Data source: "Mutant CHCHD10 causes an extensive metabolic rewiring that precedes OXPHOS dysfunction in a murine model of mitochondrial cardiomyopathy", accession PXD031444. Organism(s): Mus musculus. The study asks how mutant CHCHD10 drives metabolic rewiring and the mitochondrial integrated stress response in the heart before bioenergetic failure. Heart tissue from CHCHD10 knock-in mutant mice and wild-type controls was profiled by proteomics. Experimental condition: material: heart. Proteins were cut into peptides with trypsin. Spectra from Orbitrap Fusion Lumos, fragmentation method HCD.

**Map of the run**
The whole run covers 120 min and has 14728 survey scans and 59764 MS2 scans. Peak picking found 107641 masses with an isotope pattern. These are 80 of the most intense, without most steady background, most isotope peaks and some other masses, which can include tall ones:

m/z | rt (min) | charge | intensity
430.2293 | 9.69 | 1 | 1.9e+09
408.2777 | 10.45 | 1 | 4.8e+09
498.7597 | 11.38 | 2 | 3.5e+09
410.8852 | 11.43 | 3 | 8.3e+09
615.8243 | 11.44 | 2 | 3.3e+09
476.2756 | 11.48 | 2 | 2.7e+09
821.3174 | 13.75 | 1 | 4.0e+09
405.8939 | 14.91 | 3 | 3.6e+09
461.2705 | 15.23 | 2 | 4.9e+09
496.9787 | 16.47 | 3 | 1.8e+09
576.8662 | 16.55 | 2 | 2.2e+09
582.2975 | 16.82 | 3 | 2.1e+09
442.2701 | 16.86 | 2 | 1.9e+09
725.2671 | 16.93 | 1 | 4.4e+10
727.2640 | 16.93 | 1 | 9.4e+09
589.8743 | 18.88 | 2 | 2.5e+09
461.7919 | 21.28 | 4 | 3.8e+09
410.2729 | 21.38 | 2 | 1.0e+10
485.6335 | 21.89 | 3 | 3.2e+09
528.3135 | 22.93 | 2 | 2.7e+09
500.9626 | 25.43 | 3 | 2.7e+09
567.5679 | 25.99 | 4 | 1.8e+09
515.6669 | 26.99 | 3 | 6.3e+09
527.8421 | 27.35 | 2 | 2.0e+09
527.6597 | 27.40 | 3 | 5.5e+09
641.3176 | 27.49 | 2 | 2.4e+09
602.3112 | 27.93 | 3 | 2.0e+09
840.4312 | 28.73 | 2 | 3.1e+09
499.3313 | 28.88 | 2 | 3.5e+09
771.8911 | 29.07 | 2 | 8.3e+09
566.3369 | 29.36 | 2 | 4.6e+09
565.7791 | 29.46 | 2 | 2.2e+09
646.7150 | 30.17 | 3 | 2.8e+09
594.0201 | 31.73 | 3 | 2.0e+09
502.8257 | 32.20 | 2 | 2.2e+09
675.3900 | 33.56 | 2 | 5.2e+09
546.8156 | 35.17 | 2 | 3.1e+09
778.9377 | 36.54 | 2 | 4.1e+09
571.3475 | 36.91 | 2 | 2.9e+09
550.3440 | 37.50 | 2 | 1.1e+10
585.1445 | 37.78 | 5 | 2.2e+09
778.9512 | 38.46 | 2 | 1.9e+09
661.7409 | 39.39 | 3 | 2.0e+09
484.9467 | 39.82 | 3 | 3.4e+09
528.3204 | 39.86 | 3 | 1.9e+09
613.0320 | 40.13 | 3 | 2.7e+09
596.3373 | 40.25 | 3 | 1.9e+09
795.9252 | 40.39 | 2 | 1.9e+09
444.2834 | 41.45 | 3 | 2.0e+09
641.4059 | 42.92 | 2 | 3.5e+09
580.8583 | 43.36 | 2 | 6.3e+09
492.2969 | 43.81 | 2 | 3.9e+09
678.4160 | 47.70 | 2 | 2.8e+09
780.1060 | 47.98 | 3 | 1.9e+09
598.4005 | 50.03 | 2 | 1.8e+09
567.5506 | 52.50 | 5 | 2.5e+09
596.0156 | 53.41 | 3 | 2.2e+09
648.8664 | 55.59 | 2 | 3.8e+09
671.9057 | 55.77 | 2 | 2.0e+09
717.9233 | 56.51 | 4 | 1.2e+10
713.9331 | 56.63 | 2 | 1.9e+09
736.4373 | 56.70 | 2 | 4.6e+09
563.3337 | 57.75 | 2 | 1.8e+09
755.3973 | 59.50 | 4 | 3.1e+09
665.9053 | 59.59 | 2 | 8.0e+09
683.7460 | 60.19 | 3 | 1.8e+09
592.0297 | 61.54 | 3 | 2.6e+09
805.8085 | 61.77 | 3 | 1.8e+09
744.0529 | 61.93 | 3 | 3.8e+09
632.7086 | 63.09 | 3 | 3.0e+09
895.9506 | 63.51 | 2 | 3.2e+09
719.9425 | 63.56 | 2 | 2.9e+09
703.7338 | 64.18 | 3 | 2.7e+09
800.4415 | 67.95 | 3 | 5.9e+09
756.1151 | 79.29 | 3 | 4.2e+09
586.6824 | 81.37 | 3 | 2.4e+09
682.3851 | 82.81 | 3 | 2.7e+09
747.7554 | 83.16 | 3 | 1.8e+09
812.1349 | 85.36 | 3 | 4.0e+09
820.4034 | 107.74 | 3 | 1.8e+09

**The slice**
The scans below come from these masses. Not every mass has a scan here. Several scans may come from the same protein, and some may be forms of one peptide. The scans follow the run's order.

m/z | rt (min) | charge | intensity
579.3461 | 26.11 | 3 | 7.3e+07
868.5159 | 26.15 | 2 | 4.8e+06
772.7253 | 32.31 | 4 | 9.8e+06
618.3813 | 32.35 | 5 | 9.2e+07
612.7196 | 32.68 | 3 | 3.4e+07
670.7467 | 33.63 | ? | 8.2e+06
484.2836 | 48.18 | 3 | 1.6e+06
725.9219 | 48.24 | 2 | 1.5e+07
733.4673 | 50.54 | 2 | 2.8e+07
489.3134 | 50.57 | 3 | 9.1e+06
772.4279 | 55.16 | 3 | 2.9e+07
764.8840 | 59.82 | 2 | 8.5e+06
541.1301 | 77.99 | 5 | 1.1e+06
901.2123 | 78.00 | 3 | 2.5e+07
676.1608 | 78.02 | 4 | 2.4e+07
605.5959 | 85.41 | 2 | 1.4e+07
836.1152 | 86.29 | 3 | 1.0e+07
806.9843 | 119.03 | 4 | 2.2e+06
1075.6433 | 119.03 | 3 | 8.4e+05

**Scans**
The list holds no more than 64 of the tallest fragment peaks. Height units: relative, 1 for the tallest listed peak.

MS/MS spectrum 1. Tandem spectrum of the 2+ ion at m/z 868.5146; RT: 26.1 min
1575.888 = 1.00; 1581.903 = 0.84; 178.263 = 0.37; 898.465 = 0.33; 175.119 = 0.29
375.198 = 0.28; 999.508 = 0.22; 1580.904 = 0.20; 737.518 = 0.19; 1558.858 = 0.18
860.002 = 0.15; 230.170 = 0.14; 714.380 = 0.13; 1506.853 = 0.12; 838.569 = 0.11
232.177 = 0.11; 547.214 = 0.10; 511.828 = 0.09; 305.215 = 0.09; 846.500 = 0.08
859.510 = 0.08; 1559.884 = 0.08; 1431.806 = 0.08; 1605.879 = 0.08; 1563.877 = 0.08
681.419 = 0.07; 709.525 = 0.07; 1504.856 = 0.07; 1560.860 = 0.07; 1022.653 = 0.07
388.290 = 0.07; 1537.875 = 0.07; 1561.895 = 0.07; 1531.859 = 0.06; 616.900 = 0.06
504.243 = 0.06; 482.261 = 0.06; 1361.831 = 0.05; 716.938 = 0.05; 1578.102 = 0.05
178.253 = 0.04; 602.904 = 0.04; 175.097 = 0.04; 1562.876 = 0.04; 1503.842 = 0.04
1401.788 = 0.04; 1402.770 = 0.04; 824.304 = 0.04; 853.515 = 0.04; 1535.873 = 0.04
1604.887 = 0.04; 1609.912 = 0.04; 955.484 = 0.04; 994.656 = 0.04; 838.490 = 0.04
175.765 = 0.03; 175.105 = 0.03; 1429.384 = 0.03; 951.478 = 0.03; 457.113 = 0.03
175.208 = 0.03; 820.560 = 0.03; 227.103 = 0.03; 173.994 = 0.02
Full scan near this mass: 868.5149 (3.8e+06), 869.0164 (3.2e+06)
Proposed peptide: (tmtpro)-K(tmtpro)TPSPIEAER
Reliability: 0.99
Protein: Titin (Ttn, A2ASS6)
Fragment assignments:
y1: 175.12
y3: 375.20
y4: 504.24
y6: 714.38
y8: 898.47
y9: 999.51
b1: 737.52
b2: 838.57
b4: 1022.65
b6++: 616.90
b7: 1361.83
b7++: 681.42
b8++: 716.94
b2-H2O: 820.56
a1: 709.53
a4: 994.66
precursor-H2O++: 859.51
precursor-NH3++: 860.00
whole tag: 305.22

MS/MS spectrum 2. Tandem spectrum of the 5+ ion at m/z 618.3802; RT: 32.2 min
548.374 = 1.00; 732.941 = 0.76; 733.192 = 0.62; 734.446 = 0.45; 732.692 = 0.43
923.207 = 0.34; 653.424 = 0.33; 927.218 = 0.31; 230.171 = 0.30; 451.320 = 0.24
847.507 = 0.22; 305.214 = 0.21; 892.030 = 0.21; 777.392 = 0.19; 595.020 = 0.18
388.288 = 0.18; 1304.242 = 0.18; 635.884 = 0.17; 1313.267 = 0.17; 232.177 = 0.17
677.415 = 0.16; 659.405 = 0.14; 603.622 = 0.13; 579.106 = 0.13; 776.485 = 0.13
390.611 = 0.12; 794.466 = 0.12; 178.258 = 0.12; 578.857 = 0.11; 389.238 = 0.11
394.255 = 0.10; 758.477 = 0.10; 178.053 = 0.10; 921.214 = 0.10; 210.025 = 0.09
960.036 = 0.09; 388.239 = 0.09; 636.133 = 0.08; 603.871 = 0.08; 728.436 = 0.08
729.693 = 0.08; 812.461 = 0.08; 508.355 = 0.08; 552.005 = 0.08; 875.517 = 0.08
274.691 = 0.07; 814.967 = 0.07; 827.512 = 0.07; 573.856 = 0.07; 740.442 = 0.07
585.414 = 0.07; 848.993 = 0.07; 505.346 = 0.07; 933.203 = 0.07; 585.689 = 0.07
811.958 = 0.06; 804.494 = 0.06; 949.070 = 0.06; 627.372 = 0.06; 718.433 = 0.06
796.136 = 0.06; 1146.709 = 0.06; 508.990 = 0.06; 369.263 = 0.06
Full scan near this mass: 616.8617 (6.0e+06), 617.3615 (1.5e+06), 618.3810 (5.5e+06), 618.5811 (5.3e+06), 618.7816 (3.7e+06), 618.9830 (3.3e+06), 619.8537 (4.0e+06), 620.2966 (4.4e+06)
Proposed peptide: (tmtpro)-K(tmtpro)K(tmtpro)PEEEEPK(tmtpro)VEPK(tmtpro)
Reliability: 0.99
Protein: Titin (Ttn, A2ASS6)
Fragment assignments:
y1: 451.32
y2: 548.37
y2++: 274.69
y3: 677.42
y4: 776.49
y6++: 653.42
y11++: 960.04
b1++: 369.26
b2++: 585.41
b2+++: 390.61
b5+++: 508.99
b6+++: 552.01
b7++: 892.03
b7+++: 595.02
b8+++: 627.37
b10+++: 804.49
b11+++: 847.51
y3-H2O: 659.41
y4-H2O: 758.48
whole tag: 305.21

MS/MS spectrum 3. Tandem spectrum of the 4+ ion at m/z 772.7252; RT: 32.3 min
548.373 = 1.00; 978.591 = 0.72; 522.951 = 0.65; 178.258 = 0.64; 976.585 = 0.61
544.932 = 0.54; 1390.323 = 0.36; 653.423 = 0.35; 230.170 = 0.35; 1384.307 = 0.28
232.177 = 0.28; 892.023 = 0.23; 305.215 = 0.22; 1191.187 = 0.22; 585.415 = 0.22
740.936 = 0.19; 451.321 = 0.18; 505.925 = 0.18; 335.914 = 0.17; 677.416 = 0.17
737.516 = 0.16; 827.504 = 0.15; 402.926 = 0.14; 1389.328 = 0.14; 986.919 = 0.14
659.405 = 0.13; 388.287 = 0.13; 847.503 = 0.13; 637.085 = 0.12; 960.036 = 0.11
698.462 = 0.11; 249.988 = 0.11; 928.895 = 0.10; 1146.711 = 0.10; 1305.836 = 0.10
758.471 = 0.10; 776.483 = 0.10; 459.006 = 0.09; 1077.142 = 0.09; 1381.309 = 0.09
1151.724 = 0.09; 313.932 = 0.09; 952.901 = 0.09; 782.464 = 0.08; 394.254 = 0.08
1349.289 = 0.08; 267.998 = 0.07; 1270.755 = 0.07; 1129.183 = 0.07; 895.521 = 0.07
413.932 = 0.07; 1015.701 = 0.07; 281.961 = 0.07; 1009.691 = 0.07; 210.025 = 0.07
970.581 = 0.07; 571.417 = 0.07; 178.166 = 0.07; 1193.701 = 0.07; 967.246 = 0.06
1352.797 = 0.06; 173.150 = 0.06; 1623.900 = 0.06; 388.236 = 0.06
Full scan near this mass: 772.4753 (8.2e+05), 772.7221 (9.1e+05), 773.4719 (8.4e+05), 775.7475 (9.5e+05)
Same neutral mass as scan 2, at another charge and at about the same time. Shared peaks include that scan's b7++, b11+++, y1, y2, y3, y4, y6++ and y11++.
Proposed peptide: (tmtpro)-K(tmtpro)K(tmtpro)PEEEEPK(tmtpro)VEPK(tmtpro)
Reliability: 0.99
Protein: Titin (Ttn, A2ASS6)
Fragment assignments:
y1: 451.32
y2: 548.37
y3: 677.42
y4: 776.48
y6: 1305.84
y6++: 653.42
y8++: 782.46
y11++: 960.04
b1: 737.52
b2++: 585.42
b4++: 698.46
b6++: 827.50
b7++: 892.02
b11++: 1270.76
b11+++: 847.50
y3-H2O: 659.41
y4-H2O: 758.47
whole tag: 305.22

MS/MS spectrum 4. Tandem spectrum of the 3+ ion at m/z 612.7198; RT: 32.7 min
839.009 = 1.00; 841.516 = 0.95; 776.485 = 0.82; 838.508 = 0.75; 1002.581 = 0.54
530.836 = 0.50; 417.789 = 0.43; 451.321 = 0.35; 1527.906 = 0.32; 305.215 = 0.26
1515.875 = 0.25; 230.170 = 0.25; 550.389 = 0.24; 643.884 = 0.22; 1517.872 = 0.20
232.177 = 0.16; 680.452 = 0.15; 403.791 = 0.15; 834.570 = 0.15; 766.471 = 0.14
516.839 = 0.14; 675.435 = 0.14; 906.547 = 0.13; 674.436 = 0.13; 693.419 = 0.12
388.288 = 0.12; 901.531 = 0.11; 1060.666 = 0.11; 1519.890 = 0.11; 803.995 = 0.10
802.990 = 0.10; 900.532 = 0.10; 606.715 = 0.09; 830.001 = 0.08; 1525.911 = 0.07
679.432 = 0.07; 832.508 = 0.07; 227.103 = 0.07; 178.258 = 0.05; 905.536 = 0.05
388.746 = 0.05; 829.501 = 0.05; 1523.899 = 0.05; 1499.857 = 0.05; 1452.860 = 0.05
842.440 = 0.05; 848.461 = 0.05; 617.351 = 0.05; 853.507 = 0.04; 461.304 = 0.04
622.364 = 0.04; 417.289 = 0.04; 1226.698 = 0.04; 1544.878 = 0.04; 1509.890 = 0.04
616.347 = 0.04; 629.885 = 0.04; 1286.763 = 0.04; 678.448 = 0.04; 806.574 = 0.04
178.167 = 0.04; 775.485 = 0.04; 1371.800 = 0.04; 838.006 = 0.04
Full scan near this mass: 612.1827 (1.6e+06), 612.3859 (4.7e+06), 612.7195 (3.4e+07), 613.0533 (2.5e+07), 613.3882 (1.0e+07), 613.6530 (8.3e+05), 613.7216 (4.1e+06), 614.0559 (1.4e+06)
Proposed peptide: (tmtpro)-PK(tmtpro)PEPEVK(tmtpro)
Reliability: 0.99
Protein: Titin (Ttn, A2ASS6)
Fragment assignments:
y1: 451.32
y2: 550.39
y3: 679.43
y4: 776.49
y4++: 388.75
y5: 905.54
y6: 1002.58
b2: 834.57
b2++: 417.79
b4: 1060.67
b4++: 530.84
b6: 1286.76
b6++: 643.88
b7++: 693.42
a2: 806.57
precursor-H2O+++: 606.72
whole tag: 305.22

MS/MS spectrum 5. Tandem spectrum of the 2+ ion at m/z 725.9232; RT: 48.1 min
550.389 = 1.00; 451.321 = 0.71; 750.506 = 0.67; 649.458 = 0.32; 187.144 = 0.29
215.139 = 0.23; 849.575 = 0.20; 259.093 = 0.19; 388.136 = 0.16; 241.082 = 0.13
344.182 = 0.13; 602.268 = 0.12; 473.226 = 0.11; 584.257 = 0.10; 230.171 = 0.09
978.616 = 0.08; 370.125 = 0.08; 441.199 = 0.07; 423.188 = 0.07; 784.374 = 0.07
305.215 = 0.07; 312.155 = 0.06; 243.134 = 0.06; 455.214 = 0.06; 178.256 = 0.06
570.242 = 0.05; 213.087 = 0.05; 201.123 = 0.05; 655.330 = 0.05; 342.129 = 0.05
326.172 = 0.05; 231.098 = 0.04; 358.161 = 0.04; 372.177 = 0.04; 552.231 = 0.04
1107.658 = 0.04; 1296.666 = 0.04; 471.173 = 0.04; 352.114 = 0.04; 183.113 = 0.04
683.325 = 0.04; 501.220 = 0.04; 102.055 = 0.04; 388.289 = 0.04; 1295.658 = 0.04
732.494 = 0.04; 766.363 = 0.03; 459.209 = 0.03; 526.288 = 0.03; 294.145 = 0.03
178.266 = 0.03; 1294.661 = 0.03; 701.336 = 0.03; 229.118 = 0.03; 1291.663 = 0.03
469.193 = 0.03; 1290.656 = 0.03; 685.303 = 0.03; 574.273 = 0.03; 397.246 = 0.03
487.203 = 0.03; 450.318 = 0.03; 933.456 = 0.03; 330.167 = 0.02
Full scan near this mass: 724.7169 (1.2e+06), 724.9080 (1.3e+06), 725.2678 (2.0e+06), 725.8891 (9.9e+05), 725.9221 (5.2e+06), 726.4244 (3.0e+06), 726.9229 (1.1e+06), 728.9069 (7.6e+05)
Proposed peptide: TLEEEVTVVK(tmtpro)
Reliability: 0.99
Protein: Titin (Ttn, A2ASS6)
Fragment assignments:
y1: 451.32
y2: 550.39
y3: 649.46
y4: 750.51
y5: 849.58
y6: 978.62
y7: 1107.66
b2: 215.14
b3: 344.18
b4: 473.23
b5: 602.27
b6: 701.34
y4-H2O: 732.49
b3-H2O: 326.17
b4-H2O: 455.21
b5-H2O: 584.26
b6-H2O: 683.33
b7-H2O: 784.37
a2: 187.14
a5: 574.27
internal VT-H2O: 183.11
internal VT: 201.12
internal EV: 229.12
internal EE-CO: 231.10
internal EE-H2O: 241.08
internal LE: 243.13
internal EE: 259.09
internal EVT-H2O: 312.16
internal EVT: 330.17
internal EEV: 358.16
internal EEE-H2O: 370.13
internal LEE: 372.18
internal EEE: 388.14
internal EEVT: 459.21
internal EEEV: 487.20
internal LEEE: 501.22
immonium E: 102.06
whole tag: 305.22

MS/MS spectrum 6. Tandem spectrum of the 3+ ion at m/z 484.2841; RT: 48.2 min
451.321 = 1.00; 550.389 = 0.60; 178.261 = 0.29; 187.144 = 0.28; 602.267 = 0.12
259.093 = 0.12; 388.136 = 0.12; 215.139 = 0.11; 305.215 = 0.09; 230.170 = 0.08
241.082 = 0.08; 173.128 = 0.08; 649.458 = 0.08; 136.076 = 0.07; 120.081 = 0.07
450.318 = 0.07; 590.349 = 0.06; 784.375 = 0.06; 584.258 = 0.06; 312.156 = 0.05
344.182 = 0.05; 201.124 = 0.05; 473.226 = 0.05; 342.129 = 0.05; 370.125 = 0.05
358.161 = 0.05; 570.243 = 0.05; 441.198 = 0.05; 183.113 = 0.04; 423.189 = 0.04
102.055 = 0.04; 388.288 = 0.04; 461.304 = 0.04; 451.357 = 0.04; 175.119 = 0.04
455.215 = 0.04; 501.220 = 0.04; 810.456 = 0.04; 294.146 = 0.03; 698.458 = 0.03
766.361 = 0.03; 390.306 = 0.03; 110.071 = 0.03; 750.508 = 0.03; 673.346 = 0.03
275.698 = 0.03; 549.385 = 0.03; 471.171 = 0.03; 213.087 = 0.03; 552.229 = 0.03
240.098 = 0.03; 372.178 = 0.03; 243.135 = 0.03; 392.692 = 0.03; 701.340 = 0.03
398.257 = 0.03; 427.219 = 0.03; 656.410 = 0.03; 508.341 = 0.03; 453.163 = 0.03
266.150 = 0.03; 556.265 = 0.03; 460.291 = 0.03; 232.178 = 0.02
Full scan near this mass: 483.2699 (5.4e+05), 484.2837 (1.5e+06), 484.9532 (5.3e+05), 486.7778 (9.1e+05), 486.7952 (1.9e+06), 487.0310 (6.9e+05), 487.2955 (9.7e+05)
Same neutral mass as scan 5, in a different charge state and at about the same time. The peaks in common include scan 5's b3, b4, b5, b6, y1, y2, y3 and y4.
Proposed peptide: TLEEEVTVVK(tmtpro)
Reliability: 0.99
Protein: Titin (Ttn, A2ASS6)
Fragment assignments:
y1: 451.32
y2: 550.39
y2++: 275.70
y3: 649.46
y4: 750.51
b2: 215.14
b3: 344.18
b4: 473.23
b5: 602.27
b6: 701.34
b4-H2O: 455.22
b5-H2O: 584.26
b7-H2O: 784.38
a2: 187.14
a6: 673.35
internal VT-CO: 173.13
internal VT-H2O: 183.11
internal VT: 201.12
internal EE-H2O: 241.08
internal LE: 243.14
internal EE: 259.09
internal EEV: 358.16
internal EEE-H2O: 370.13
internal LEE: 372.18
internal EEE: 388.14
internal LEEE: 501.22
immonium E: 102.06
whole tag: 305.22

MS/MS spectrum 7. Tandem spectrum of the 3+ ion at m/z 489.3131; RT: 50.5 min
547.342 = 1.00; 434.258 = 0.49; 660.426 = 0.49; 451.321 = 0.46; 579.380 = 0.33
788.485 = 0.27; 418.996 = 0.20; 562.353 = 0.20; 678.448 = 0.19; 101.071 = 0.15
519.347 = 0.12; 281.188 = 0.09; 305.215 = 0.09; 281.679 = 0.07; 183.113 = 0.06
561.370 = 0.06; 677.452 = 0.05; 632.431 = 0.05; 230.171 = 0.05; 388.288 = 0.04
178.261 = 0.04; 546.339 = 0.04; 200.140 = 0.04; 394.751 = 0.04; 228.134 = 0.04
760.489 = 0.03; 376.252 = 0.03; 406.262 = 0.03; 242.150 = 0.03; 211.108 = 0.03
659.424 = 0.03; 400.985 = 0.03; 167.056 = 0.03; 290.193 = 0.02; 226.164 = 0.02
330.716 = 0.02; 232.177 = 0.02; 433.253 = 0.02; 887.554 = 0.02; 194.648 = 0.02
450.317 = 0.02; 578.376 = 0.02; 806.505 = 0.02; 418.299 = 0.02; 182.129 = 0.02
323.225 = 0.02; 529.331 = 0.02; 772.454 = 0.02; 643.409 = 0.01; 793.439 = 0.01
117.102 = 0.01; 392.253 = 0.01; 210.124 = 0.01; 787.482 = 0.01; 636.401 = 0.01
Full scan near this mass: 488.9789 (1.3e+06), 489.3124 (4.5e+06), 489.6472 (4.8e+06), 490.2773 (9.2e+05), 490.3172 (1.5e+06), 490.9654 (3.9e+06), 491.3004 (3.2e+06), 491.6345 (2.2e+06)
Proposed peptide: (tmtpro)-EIIQVQK(tmtpro)
Reliability: 0.99
Protein: Titin (Ttn, A2ASS6)
Fragment assignments:
y1: 451.32
y1++: 226.16
y2: 579.38
y2++: 290.19
y3: 678.45
y4: 806.51
b1: 434.26
b2: 547.34
b3: 660.43
b4: 788.49
b5: 887.55
y2-H2O: 561.37
y2-NH3: 562.35
y2-NH3++: 281.68
b2-H2O: 529.33
a1: 406.26
a2: 519.35
a3: 632.43
a4: 760.49
internal QV-CO: 200.14
internal QV: 228.13
internal IQ: 242.15
immonium Q: 101.07
whole tag: 305.22

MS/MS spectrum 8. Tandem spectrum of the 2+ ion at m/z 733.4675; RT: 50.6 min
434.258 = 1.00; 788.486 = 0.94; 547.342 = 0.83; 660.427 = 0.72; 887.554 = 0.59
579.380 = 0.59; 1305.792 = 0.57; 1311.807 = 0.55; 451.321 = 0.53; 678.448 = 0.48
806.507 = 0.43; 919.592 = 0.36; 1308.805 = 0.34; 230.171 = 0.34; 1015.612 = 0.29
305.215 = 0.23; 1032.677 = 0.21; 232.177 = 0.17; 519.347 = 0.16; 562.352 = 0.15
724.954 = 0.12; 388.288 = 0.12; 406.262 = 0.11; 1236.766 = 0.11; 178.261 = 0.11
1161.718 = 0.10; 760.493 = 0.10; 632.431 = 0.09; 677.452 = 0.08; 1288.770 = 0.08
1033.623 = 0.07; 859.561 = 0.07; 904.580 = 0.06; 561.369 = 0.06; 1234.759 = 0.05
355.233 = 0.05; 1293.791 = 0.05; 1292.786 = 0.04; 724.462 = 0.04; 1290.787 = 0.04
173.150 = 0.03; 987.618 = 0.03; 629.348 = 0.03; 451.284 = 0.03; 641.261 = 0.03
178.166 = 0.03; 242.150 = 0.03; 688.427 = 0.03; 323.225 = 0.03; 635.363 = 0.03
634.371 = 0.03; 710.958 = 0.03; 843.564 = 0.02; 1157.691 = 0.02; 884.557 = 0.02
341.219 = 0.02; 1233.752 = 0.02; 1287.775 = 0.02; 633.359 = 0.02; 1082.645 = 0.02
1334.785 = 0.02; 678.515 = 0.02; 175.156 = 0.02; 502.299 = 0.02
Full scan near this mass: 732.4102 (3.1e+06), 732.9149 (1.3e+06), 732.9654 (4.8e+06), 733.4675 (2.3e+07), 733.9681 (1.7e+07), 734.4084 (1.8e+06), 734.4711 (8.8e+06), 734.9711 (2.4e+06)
The same neutral mass as scan 7, in a different charge state and at about the same time. Recurring here: scan 7's b2, b3, b4, b5, y1, y2, y3 and y4.
Proposed peptide: (tmtpro)-EIIQVQK(tmtpro)
Reliability: 0.99
Protein: Titin (Ttn, A2ASS6)
Fragment assignments:
y1: 451.32
y2: 579.38
y3: 678.45
y4: 806.51
y5: 919.59
y6: 1032.68
b1: 434.26
b2: 547.34
b3: 660.43
b4: 788.49
b5: 887.55
b6: 1015.61
y2-H2O: 561.37
y2-NH3: 562.35
a1: 406.26
a2: 519.35
a3: 632.43
a4: 760.49
a5: 859.56
a6: 987.62
precursor-H2O++: 724.46
precursor-NH3++: 724.95
internal IQ: 242.15
internal IQV: 341.22
internal IIQ: 355.23
whole tag: 305.22

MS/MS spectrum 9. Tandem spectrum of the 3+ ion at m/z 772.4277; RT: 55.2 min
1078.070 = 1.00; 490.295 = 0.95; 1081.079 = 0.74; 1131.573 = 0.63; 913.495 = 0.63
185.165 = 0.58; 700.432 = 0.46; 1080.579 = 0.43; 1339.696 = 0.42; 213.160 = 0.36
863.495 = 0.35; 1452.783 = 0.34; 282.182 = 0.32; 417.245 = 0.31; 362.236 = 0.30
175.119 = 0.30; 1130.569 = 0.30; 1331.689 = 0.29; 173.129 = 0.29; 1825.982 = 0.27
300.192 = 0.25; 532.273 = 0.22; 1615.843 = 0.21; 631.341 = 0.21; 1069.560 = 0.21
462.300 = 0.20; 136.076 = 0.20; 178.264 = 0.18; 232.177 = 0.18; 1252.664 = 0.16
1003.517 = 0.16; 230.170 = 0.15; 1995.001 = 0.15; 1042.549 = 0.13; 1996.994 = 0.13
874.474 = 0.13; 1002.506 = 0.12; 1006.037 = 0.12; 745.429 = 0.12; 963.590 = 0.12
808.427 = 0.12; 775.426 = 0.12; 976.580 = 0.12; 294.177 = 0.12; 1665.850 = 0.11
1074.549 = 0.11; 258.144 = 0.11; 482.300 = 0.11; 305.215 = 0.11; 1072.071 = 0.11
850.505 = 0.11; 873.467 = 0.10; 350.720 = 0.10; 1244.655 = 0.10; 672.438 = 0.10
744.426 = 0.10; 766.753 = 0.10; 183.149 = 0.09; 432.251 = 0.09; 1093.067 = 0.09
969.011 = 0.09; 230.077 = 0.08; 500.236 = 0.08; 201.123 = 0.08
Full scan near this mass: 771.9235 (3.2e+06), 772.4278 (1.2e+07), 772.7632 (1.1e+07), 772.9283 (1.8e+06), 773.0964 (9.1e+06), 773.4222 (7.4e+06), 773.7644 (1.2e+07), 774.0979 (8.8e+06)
Proposed peptide: (tmtpro)-GQPLYLSC(cam)ELNK(tmtpro)ER
Reliability: 0.99
Protein: Titin (Ttn, A2ASS6)
Fragment assignments:
y1: 175.12
y4: 850.51
y5: 963.59
y5++: 482.30
y7: 1252.66
y8: 1339.70
y9: 1452.78
y10: 1615.84
y10++: 808.43
y12: 1825.98
y12++: 913.50
b1: 362.24
b2: 490.30
b4: 700.43
b5: 863.50
b6: 976.58
y4-NH3++: 417.25
y13-NH3++: 969.01
a2: 462.30
a4: 672.44
precursor-NH3+++: 766.75
immonium Y: 136.08
whole tag: 305.22

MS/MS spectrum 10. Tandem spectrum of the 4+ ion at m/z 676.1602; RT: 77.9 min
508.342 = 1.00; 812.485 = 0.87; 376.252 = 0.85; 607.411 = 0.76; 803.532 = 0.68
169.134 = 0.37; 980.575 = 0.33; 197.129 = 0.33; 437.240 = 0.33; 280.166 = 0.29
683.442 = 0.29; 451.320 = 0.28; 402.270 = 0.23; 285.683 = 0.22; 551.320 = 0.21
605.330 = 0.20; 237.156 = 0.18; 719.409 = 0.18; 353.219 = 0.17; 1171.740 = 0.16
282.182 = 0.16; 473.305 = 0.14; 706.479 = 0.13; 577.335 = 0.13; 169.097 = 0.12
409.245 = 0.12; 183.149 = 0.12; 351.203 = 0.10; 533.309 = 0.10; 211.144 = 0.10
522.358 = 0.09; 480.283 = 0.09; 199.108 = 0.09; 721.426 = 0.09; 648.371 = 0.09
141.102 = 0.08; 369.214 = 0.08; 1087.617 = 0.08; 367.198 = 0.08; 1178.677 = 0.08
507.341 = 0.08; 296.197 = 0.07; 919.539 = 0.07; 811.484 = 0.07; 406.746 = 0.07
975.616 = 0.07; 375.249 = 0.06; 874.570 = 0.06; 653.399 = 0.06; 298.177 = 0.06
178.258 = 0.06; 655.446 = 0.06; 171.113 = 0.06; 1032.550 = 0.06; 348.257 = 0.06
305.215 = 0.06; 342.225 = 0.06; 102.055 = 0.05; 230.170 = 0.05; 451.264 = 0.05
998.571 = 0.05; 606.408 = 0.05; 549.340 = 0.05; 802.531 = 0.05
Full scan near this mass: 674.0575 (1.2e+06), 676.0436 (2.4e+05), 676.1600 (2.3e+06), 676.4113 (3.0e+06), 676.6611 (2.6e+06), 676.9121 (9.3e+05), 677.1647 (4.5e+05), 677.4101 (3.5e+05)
Proposed peptide: (tmtpro)-APPIEPAPTPIAAPVTAPVVGK(tmtpro)
Reliability: 0.99
Protein: Titin (Ttn, A2ASS6)
Fragment assignments:
y1: 451.32
y2: 508.34
y3: 607.41
y4: 706.48
y5: 803.53
y5++: 402.27
y6: 874.57
y7: 975.62
y9: 1171.74
b1: 376.25
b2: 473.31
b4: 683.44
b5: 812.49
b7: 980.58
b9: 1178.68
a1: 348.26
a4: 655.45
internal PA-CO: 141.10
internal PA: 169.10
internal PV-CO: 169.13
internal PT-CO: 171.11
internal PI-CO: 183.15
internal PV: 197.13
internal PT: 199.11
internal PI: 211.14
internal PVT-H2O: 280.17
internal PIA: 282.18
internal PVV: 296.20
internal PVT: 298.18
internal PIAA: 353.22
internal PAPT: 367.20
internal APVT: 369.21
internal PTPI: 409.25
internal PPIE: 437.24
internal PTPIA: 480.28
internal PIAAPV: 549.34
internal PTPIAA: 551.32
internal PAPTPI: 577.34
internal PPIEPA: 605.33
immonium E: 102.06
whole tag: 305.22

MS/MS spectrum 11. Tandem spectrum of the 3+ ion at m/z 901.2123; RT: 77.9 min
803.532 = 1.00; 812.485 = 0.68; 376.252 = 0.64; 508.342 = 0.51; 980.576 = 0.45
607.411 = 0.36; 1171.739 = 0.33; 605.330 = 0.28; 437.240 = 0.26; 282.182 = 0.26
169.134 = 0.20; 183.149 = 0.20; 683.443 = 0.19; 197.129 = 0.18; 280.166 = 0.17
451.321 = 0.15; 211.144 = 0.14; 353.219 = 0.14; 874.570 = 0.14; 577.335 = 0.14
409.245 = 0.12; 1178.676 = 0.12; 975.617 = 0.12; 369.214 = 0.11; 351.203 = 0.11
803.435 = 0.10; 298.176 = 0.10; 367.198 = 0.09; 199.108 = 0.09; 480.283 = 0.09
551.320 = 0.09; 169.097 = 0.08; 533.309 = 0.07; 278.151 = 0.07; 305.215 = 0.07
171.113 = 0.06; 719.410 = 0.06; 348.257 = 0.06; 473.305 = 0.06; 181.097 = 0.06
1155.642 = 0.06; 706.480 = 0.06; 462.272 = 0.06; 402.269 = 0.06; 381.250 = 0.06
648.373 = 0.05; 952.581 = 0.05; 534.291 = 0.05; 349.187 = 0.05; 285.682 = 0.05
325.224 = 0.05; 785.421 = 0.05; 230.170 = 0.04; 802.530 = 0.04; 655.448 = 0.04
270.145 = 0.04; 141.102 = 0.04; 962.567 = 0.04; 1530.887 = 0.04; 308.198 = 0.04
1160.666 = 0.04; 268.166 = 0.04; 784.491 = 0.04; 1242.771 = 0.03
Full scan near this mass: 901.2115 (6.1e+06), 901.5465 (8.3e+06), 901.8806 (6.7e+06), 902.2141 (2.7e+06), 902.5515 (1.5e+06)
The same neutral mass as scan 10, at another charge and at about the same time. Shared peaks include that scan's y2, y3, y4, y5, y5++, y6, y7 and y9.
Proposed peptide: (tmtpro)-APPIEPAPTPIAAPVTAPVVGK(tmtpro)
Reliability: 0.99
Protein: Titin (Ttn, A2ASS6)
Fragment assignments:
y1: 451.32
y2: 508.34
y3: 607.41
y4: 706.48
y5: 803.53
y5++: 402.27
y6: 874.57
y7: 975.62
y9: 1171.74
y10: 1242.77
b1: 376.25
b2: 473.31
b4: 683.44
b5: 812.49
b7: 980.58
b9: 1178.68
b13: 1530.89
b7-H2O: 962.57
b9-H2O: 1160.67
a1: 348.26
a4: 655.45
a5: 784.49
a7: 952.58
internal PA-CO: 141.10
internal PA: 169.10
internal PV-CO: 169.13
internal PT-CO: 171.11
internal PT-H2O: 181.10
internal PI-CO: 183.15
internal PV: 197.13
internal PT: 199.11
internal PI: 211.14
internal APV: 268.17
internal APT: 270.15
internal PVT-H2O: 280.17
internal PIA: 282.18
internal PVT: 298.18
internal PPI: 308.20
internal PIAA: 353.22
internal PAPT: 367.20
internal APVT: 369.21
internal PTPI: 409.25
internal PPIE: 437.24
internal PTPIA: 480.28
internal PPIEP: 534.29
internal PTPIAA: 551.32
internal PAPTPI: 577.34
internal PPIEPA: 605.33
whole tag: 305.22

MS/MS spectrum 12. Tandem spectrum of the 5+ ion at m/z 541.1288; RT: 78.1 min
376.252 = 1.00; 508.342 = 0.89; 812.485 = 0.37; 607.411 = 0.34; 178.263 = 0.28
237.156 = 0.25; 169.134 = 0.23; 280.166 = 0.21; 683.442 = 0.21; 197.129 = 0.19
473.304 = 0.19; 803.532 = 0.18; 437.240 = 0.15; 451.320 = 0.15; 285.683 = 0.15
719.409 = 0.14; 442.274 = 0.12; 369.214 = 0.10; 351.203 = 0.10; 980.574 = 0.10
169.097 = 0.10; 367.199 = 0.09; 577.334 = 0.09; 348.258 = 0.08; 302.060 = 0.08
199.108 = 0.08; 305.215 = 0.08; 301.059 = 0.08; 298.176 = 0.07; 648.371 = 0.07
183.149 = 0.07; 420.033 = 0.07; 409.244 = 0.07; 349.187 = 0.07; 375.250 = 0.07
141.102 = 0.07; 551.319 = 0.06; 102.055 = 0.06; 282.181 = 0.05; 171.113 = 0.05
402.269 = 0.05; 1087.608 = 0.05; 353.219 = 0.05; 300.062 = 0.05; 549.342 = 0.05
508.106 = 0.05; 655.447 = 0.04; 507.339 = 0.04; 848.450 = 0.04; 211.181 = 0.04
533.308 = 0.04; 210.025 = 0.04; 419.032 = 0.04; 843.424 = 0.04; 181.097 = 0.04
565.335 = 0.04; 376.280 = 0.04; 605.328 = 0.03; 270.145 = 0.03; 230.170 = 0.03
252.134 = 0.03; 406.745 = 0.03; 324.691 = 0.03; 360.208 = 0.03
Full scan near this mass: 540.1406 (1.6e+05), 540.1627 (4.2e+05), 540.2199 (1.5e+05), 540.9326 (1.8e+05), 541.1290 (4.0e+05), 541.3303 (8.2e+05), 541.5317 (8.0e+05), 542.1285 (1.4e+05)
The same neutral mass as scan 10, at another charge and at about the same time. Shared peaks include that scan's b4, b5, b7, y1, y2, y3, y5 and y5++.
Proposed peptide: (tmtpro)-APPIEPAPTPIAAPVTAPVVGK(tmtpro)
Reliability: 0.90
Protein: Titin (Ttn, A2ASS6)
Fragment assignments:
y1: 451.32
y2: 508.34
y3: 607.41
y5: 803.53
y5++: 402.27
b1: 376.25
b2: 473.30
b4: 683.44
b5: 812.49
b7: 980.57
a1: 348.26
a4: 655.45
internal PA-CO: 141.10
internal PA: 169.10
internal PV-CO: 169.13
internal PT-CO: 171.11
internal PT-H2O: 181.10
internal PV: 197.13
internal PT: 199.11
internal APT-H2O: 252.13
internal APT: 270.15
internal PVT-H2O: 280.17
internal PIA: 282.18
internal PVT: 298.18
internal PIAA: 353.22
internal PAPT: 367.20
internal APVT: 369.21
internal PTPI: 409.24
internal PPIE: 437.24
internal PIAAPV: 549.34
internal PTPIAA: 551.32
internal PVTAPV: 565.34
internal PAPTPI: 577.33
internal PPIEPA: 605.33
immonium E: 102.06
whole tag: 305.22

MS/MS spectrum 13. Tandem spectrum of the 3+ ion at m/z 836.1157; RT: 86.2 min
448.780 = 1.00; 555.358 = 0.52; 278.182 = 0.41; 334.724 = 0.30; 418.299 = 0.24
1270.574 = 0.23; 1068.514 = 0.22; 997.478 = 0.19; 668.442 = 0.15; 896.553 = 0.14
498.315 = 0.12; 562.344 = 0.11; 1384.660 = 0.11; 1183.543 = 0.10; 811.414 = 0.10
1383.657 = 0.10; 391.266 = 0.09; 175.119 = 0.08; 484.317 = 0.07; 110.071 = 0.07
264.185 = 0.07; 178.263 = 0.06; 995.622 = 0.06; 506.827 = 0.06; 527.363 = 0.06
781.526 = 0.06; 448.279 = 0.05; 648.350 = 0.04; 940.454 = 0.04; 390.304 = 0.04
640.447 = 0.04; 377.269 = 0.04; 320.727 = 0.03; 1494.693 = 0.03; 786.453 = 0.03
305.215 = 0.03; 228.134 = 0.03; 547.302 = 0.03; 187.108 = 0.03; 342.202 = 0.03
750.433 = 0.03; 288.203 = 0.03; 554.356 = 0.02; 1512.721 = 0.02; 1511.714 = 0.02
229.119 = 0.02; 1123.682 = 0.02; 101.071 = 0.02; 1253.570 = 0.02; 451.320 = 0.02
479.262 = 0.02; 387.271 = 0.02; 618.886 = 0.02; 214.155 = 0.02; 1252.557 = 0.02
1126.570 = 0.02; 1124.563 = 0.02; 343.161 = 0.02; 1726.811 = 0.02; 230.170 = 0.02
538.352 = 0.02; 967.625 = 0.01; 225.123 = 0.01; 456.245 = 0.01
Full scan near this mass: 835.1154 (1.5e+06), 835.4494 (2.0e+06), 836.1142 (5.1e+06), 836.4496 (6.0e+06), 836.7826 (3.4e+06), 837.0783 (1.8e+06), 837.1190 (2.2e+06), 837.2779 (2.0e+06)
Proposed peptide: (tmtpro)-LHIIDVQLSDAGEYTC(cam)VLR
Reliability: 0.99
Protein: Titin (Ttn, A2ASS6)
Fragment assignments:
y1: 175.12
y2: 288.20
y3: 387.27
y4: 547.30
y5: 648.35
y6: 811.41
y7: 940.45
y8: 997.48
y9: 1068.51
y10: 1183.54
y11: 1270.57
y12: 1383.66
y13: 1511.71
b1: 418.30
b2: 555.36
b2++: 278.18
b3: 668.44
b3++: 334.72
b4: 781.53
b4++: 391.27
b5: 896.55
b5++: 448.78
b6: 995.62
b6++: 498.32
b7: 1123.68
b7++: 562.34
b8++: 618.89
y11-H2O: 1252.56
y13-NH3: 1494.69
a1: 390.30
a2: 527.36
a3: 640.45
a6: 967.63
internal VQ: 228.13
internal ID: 229.12
internal IID: 342.20
internal DVQ: 343.16
internal IDVQ: 456.25
internal HIID: 479.26
immonium Q: 101.07
immonium H: 110.07
whole tag: 305.22
y11-H2O 13C: 1253.57
y12 13C: 1384.66
y13 13C: 1512.72

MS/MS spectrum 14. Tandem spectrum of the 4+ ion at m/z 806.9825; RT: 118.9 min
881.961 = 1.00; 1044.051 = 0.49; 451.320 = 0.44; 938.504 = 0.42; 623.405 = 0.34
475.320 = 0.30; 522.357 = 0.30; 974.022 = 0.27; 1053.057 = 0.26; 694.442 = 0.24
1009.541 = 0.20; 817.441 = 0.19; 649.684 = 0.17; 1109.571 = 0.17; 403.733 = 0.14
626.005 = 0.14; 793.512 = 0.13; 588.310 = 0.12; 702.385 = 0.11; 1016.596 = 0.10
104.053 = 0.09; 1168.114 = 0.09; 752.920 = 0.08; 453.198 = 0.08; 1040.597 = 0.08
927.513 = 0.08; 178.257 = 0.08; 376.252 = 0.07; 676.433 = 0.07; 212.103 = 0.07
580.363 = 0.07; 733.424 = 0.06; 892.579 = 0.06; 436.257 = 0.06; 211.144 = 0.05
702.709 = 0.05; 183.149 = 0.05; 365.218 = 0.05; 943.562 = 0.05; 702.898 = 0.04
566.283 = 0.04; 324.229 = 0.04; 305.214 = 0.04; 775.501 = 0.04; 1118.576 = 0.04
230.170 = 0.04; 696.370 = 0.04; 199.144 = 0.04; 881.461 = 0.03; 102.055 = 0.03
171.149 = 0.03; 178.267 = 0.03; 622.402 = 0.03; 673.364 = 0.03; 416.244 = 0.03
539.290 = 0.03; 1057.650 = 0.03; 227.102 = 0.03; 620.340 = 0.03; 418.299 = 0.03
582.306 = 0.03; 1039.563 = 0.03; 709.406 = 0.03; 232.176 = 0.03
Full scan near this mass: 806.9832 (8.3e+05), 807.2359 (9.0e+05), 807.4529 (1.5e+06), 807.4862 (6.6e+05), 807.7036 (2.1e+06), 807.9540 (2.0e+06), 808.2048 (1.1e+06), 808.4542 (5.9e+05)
Proposed peptide: (tmtpro)-AVPPEEIPPAVAPSIPLLLPLPEEK(tmtpro)
Reliability: 0.90
Protein: Titin (Ttn, A2ASS6)
Fragment assignments:
y1: 451.32
y2: 580.36
y3: 709.41
y4++: 403.73
y6: 1016.60
b1: 376.25
b2: 475.32
b6: 927.51
b7: 1040.60
immonium E: 102.06
whole tag: 305.21
Probable second peptide in the scan: (tmtpro)-ITQETIRQETEEIAASMVVVATAK(tmtpro), charge 4, m/z 807.45; its peaks: y2 522.36, y3 623.41, y4 694.44, y5 793.51, y6 892.58

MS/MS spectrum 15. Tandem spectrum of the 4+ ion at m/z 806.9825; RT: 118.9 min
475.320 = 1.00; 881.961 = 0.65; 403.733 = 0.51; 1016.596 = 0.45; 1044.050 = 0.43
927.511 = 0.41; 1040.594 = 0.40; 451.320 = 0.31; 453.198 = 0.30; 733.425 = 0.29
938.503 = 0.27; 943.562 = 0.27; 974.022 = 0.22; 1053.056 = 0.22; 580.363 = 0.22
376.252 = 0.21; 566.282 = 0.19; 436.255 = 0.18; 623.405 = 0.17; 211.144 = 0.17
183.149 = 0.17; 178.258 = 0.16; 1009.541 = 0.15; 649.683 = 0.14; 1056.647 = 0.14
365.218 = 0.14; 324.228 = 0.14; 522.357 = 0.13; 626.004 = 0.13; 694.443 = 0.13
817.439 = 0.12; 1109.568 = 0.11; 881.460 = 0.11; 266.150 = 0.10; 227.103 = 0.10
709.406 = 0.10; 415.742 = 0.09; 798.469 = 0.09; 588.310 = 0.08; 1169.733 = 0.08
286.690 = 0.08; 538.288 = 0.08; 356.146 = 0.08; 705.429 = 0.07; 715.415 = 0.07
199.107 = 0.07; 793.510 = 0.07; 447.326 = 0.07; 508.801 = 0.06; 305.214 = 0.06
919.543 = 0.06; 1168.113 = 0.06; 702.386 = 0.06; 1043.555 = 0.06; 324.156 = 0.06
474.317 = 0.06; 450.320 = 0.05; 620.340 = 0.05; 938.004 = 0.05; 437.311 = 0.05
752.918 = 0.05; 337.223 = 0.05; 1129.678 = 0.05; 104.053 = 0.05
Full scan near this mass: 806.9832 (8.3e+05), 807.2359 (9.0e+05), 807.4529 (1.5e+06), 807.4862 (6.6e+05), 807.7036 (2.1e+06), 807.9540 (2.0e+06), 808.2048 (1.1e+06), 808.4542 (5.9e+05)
The same precursor as scan 14 and at about the same time. Shared peaks include scan 14's b2, b6, b7, y1, y2, y3, y4++ and y6.
Proposed peptide: (tmtpro)-AVPPEEIPPAVAPSIPLLLPLPEEK(tmtpro)
Reliability: 0.99
Protein: Titin (Ttn, A2ASS6)
Fragment assignments:
y1: 451.32
y2: 580.36
y3: 709.41
y4++: 403.73
y5: 919.54
y6: 1016.60
y6++: 508.80
y7: 1129.68
b1: 376.25
b2: 475.32
b5: 798.47
b6: 927.51
b7: 1040.59
a2: 447.33
internal PPA: 266.15
internal PPE: 324.16
internal IPL: 324.23
internal PEE: 356.15
internal PPAV: 365.22
internal PPAVA: 436.26
internal IPLL: 437.31
internal PPEE: 453.20
internal PPEEI: 566.28
whole tag: 305.21

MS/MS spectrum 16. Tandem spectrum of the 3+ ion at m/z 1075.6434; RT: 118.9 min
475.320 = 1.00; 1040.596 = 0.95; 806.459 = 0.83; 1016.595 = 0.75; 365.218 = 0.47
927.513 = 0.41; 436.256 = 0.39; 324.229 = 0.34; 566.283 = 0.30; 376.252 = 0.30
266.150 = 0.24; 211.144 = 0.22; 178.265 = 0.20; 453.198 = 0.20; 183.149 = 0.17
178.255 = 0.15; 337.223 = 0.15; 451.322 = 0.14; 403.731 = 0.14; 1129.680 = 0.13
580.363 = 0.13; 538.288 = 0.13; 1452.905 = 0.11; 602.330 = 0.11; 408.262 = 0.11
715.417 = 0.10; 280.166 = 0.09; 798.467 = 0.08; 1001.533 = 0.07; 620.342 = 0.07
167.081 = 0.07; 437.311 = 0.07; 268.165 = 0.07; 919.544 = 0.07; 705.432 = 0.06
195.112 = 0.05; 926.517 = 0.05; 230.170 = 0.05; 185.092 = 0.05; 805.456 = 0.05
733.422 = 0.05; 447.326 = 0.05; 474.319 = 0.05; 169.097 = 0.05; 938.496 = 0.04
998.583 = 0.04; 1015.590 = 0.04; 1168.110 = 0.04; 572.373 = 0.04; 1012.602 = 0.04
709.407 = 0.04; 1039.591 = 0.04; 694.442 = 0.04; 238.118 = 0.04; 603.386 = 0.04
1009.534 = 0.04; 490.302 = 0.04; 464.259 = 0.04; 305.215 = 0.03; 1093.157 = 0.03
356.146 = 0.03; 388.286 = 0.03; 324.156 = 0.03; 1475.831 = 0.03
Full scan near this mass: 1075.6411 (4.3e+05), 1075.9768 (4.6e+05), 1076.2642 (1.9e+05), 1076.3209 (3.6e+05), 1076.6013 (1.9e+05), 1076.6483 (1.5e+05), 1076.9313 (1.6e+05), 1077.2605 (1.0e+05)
The same neutral mass as scan 14, in a different charge state and at about the same time. Recurring here: scan 14's b2, b6, b7, y1, y2, y3, y4++ and y6.
Proposed peptide: (tmtpro)-AVPPEEIPPAVAPSIPLLLPLPEEK(tmtpro)
Reliability: 0.99
Protein: Titin (Ttn, A2ASS6)
Fragment assignments:
y1: 451.32
y2: 580.36
y3: 709.41
y4: 806.46
y4++: 403.73
y5: 919.54
y6: 1016.60
y7: 1129.68
y10: 1452.91
y18++: 1093.16
b1: 376.25
b2: 475.32
b3: 572.37
b5: 798.47
b6: 927.51
b7: 1040.60
b12: 1475.83
y6-H2O: 998.58
a2: 447.33
a7: 1012.60
internal PS-H2O: 167.08
internal PA: 169.10
internal IP-CO: 183.15
internal PS: 185.09
internal PP: 195.11
internal IP: 211.14
internal PPA: 266.15
internal PAV: 268.17
internal PPE: 324.16
internal IPL: 324.23
internal PEE: 356.15
internal PPAV: 365.22
internal PPAVA: 436.26
internal IPLL: 437.31
internal PPEE: 453.20
internal PPEEI: 566.28
whole tag: 305.22

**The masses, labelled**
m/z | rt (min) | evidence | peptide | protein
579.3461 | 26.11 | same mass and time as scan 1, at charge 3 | (tmtpro)-K(tmtpro)TPSPIEAER | Ttn
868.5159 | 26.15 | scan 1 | (tmtpro)-K(tmtpro)TPSPIEAER | Ttn
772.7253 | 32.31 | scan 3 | (tmtpro)-K(tmtpro)K(tmtpro)PEEEEPK(tmtpro)VEPK(tmtpro) | Ttn
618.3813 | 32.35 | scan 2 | (tmtpro)-K(tmtpro)K(tmtpro)PEEEEPK(tmtpro)VEPK(tmtpro) | Ttn
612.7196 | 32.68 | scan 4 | (tmtpro)-PK(tmtpro)PEPEVK(tmtpro) | Ttn
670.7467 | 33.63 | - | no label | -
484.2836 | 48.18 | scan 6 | TLEEEVTVVK(tmtpro) | Ttn
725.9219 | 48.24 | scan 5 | TLEEEVTVVK(tmtpro) | Ttn
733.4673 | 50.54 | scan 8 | (tmtpro)-EIIQVQK(tmtpro) | Ttn
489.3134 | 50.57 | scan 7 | (tmtpro)-EIIQVQK(tmtpro) | Ttn
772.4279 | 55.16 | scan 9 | (tmtpro)-GQPLYLSC(cam)ELNK(tmtpro)ER | Ttn
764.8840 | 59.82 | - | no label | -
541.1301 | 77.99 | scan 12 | (tmtpro)-APPIEPAPTPIAAPVTAPVVGK(tmtpro) | Ttn
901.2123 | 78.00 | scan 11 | (tmtpro)-APPIEPAPTPIAAPVTAPVVGK(tmtpro) | Ttn
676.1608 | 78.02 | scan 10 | (tmtpro)-APPIEPAPTPIAAPVTAPVVGK(tmtpro) | Ttn
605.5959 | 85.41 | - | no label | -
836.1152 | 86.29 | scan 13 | (tmtpro)-LHIIDVQLSDAGEYTC(cam)VLR | Ttn
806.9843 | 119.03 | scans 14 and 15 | (tmtpro)-AVPPEEIPPAVAPSIPLLLPLPEEK(tmtpro) | Ttn
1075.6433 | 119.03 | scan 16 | (tmtpro)-AVPPEEIPPAVAPSIPLLLPLPEEK(tmtpro) | Ttn

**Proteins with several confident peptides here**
- Scans 1, 2, 3, 4, 5, 6, 7, 8, 9, 10, 11, 12, 13, 14, 15 and 16: 9 peptides of Titin (Ttn, A2ASS6). These scans cover residues 9839-9863, 10035-10041, 12746-12758, 12813-12820, 12824-12845, 12868-12877, 12964-12982 and 13006-13029 of its 35213 residues.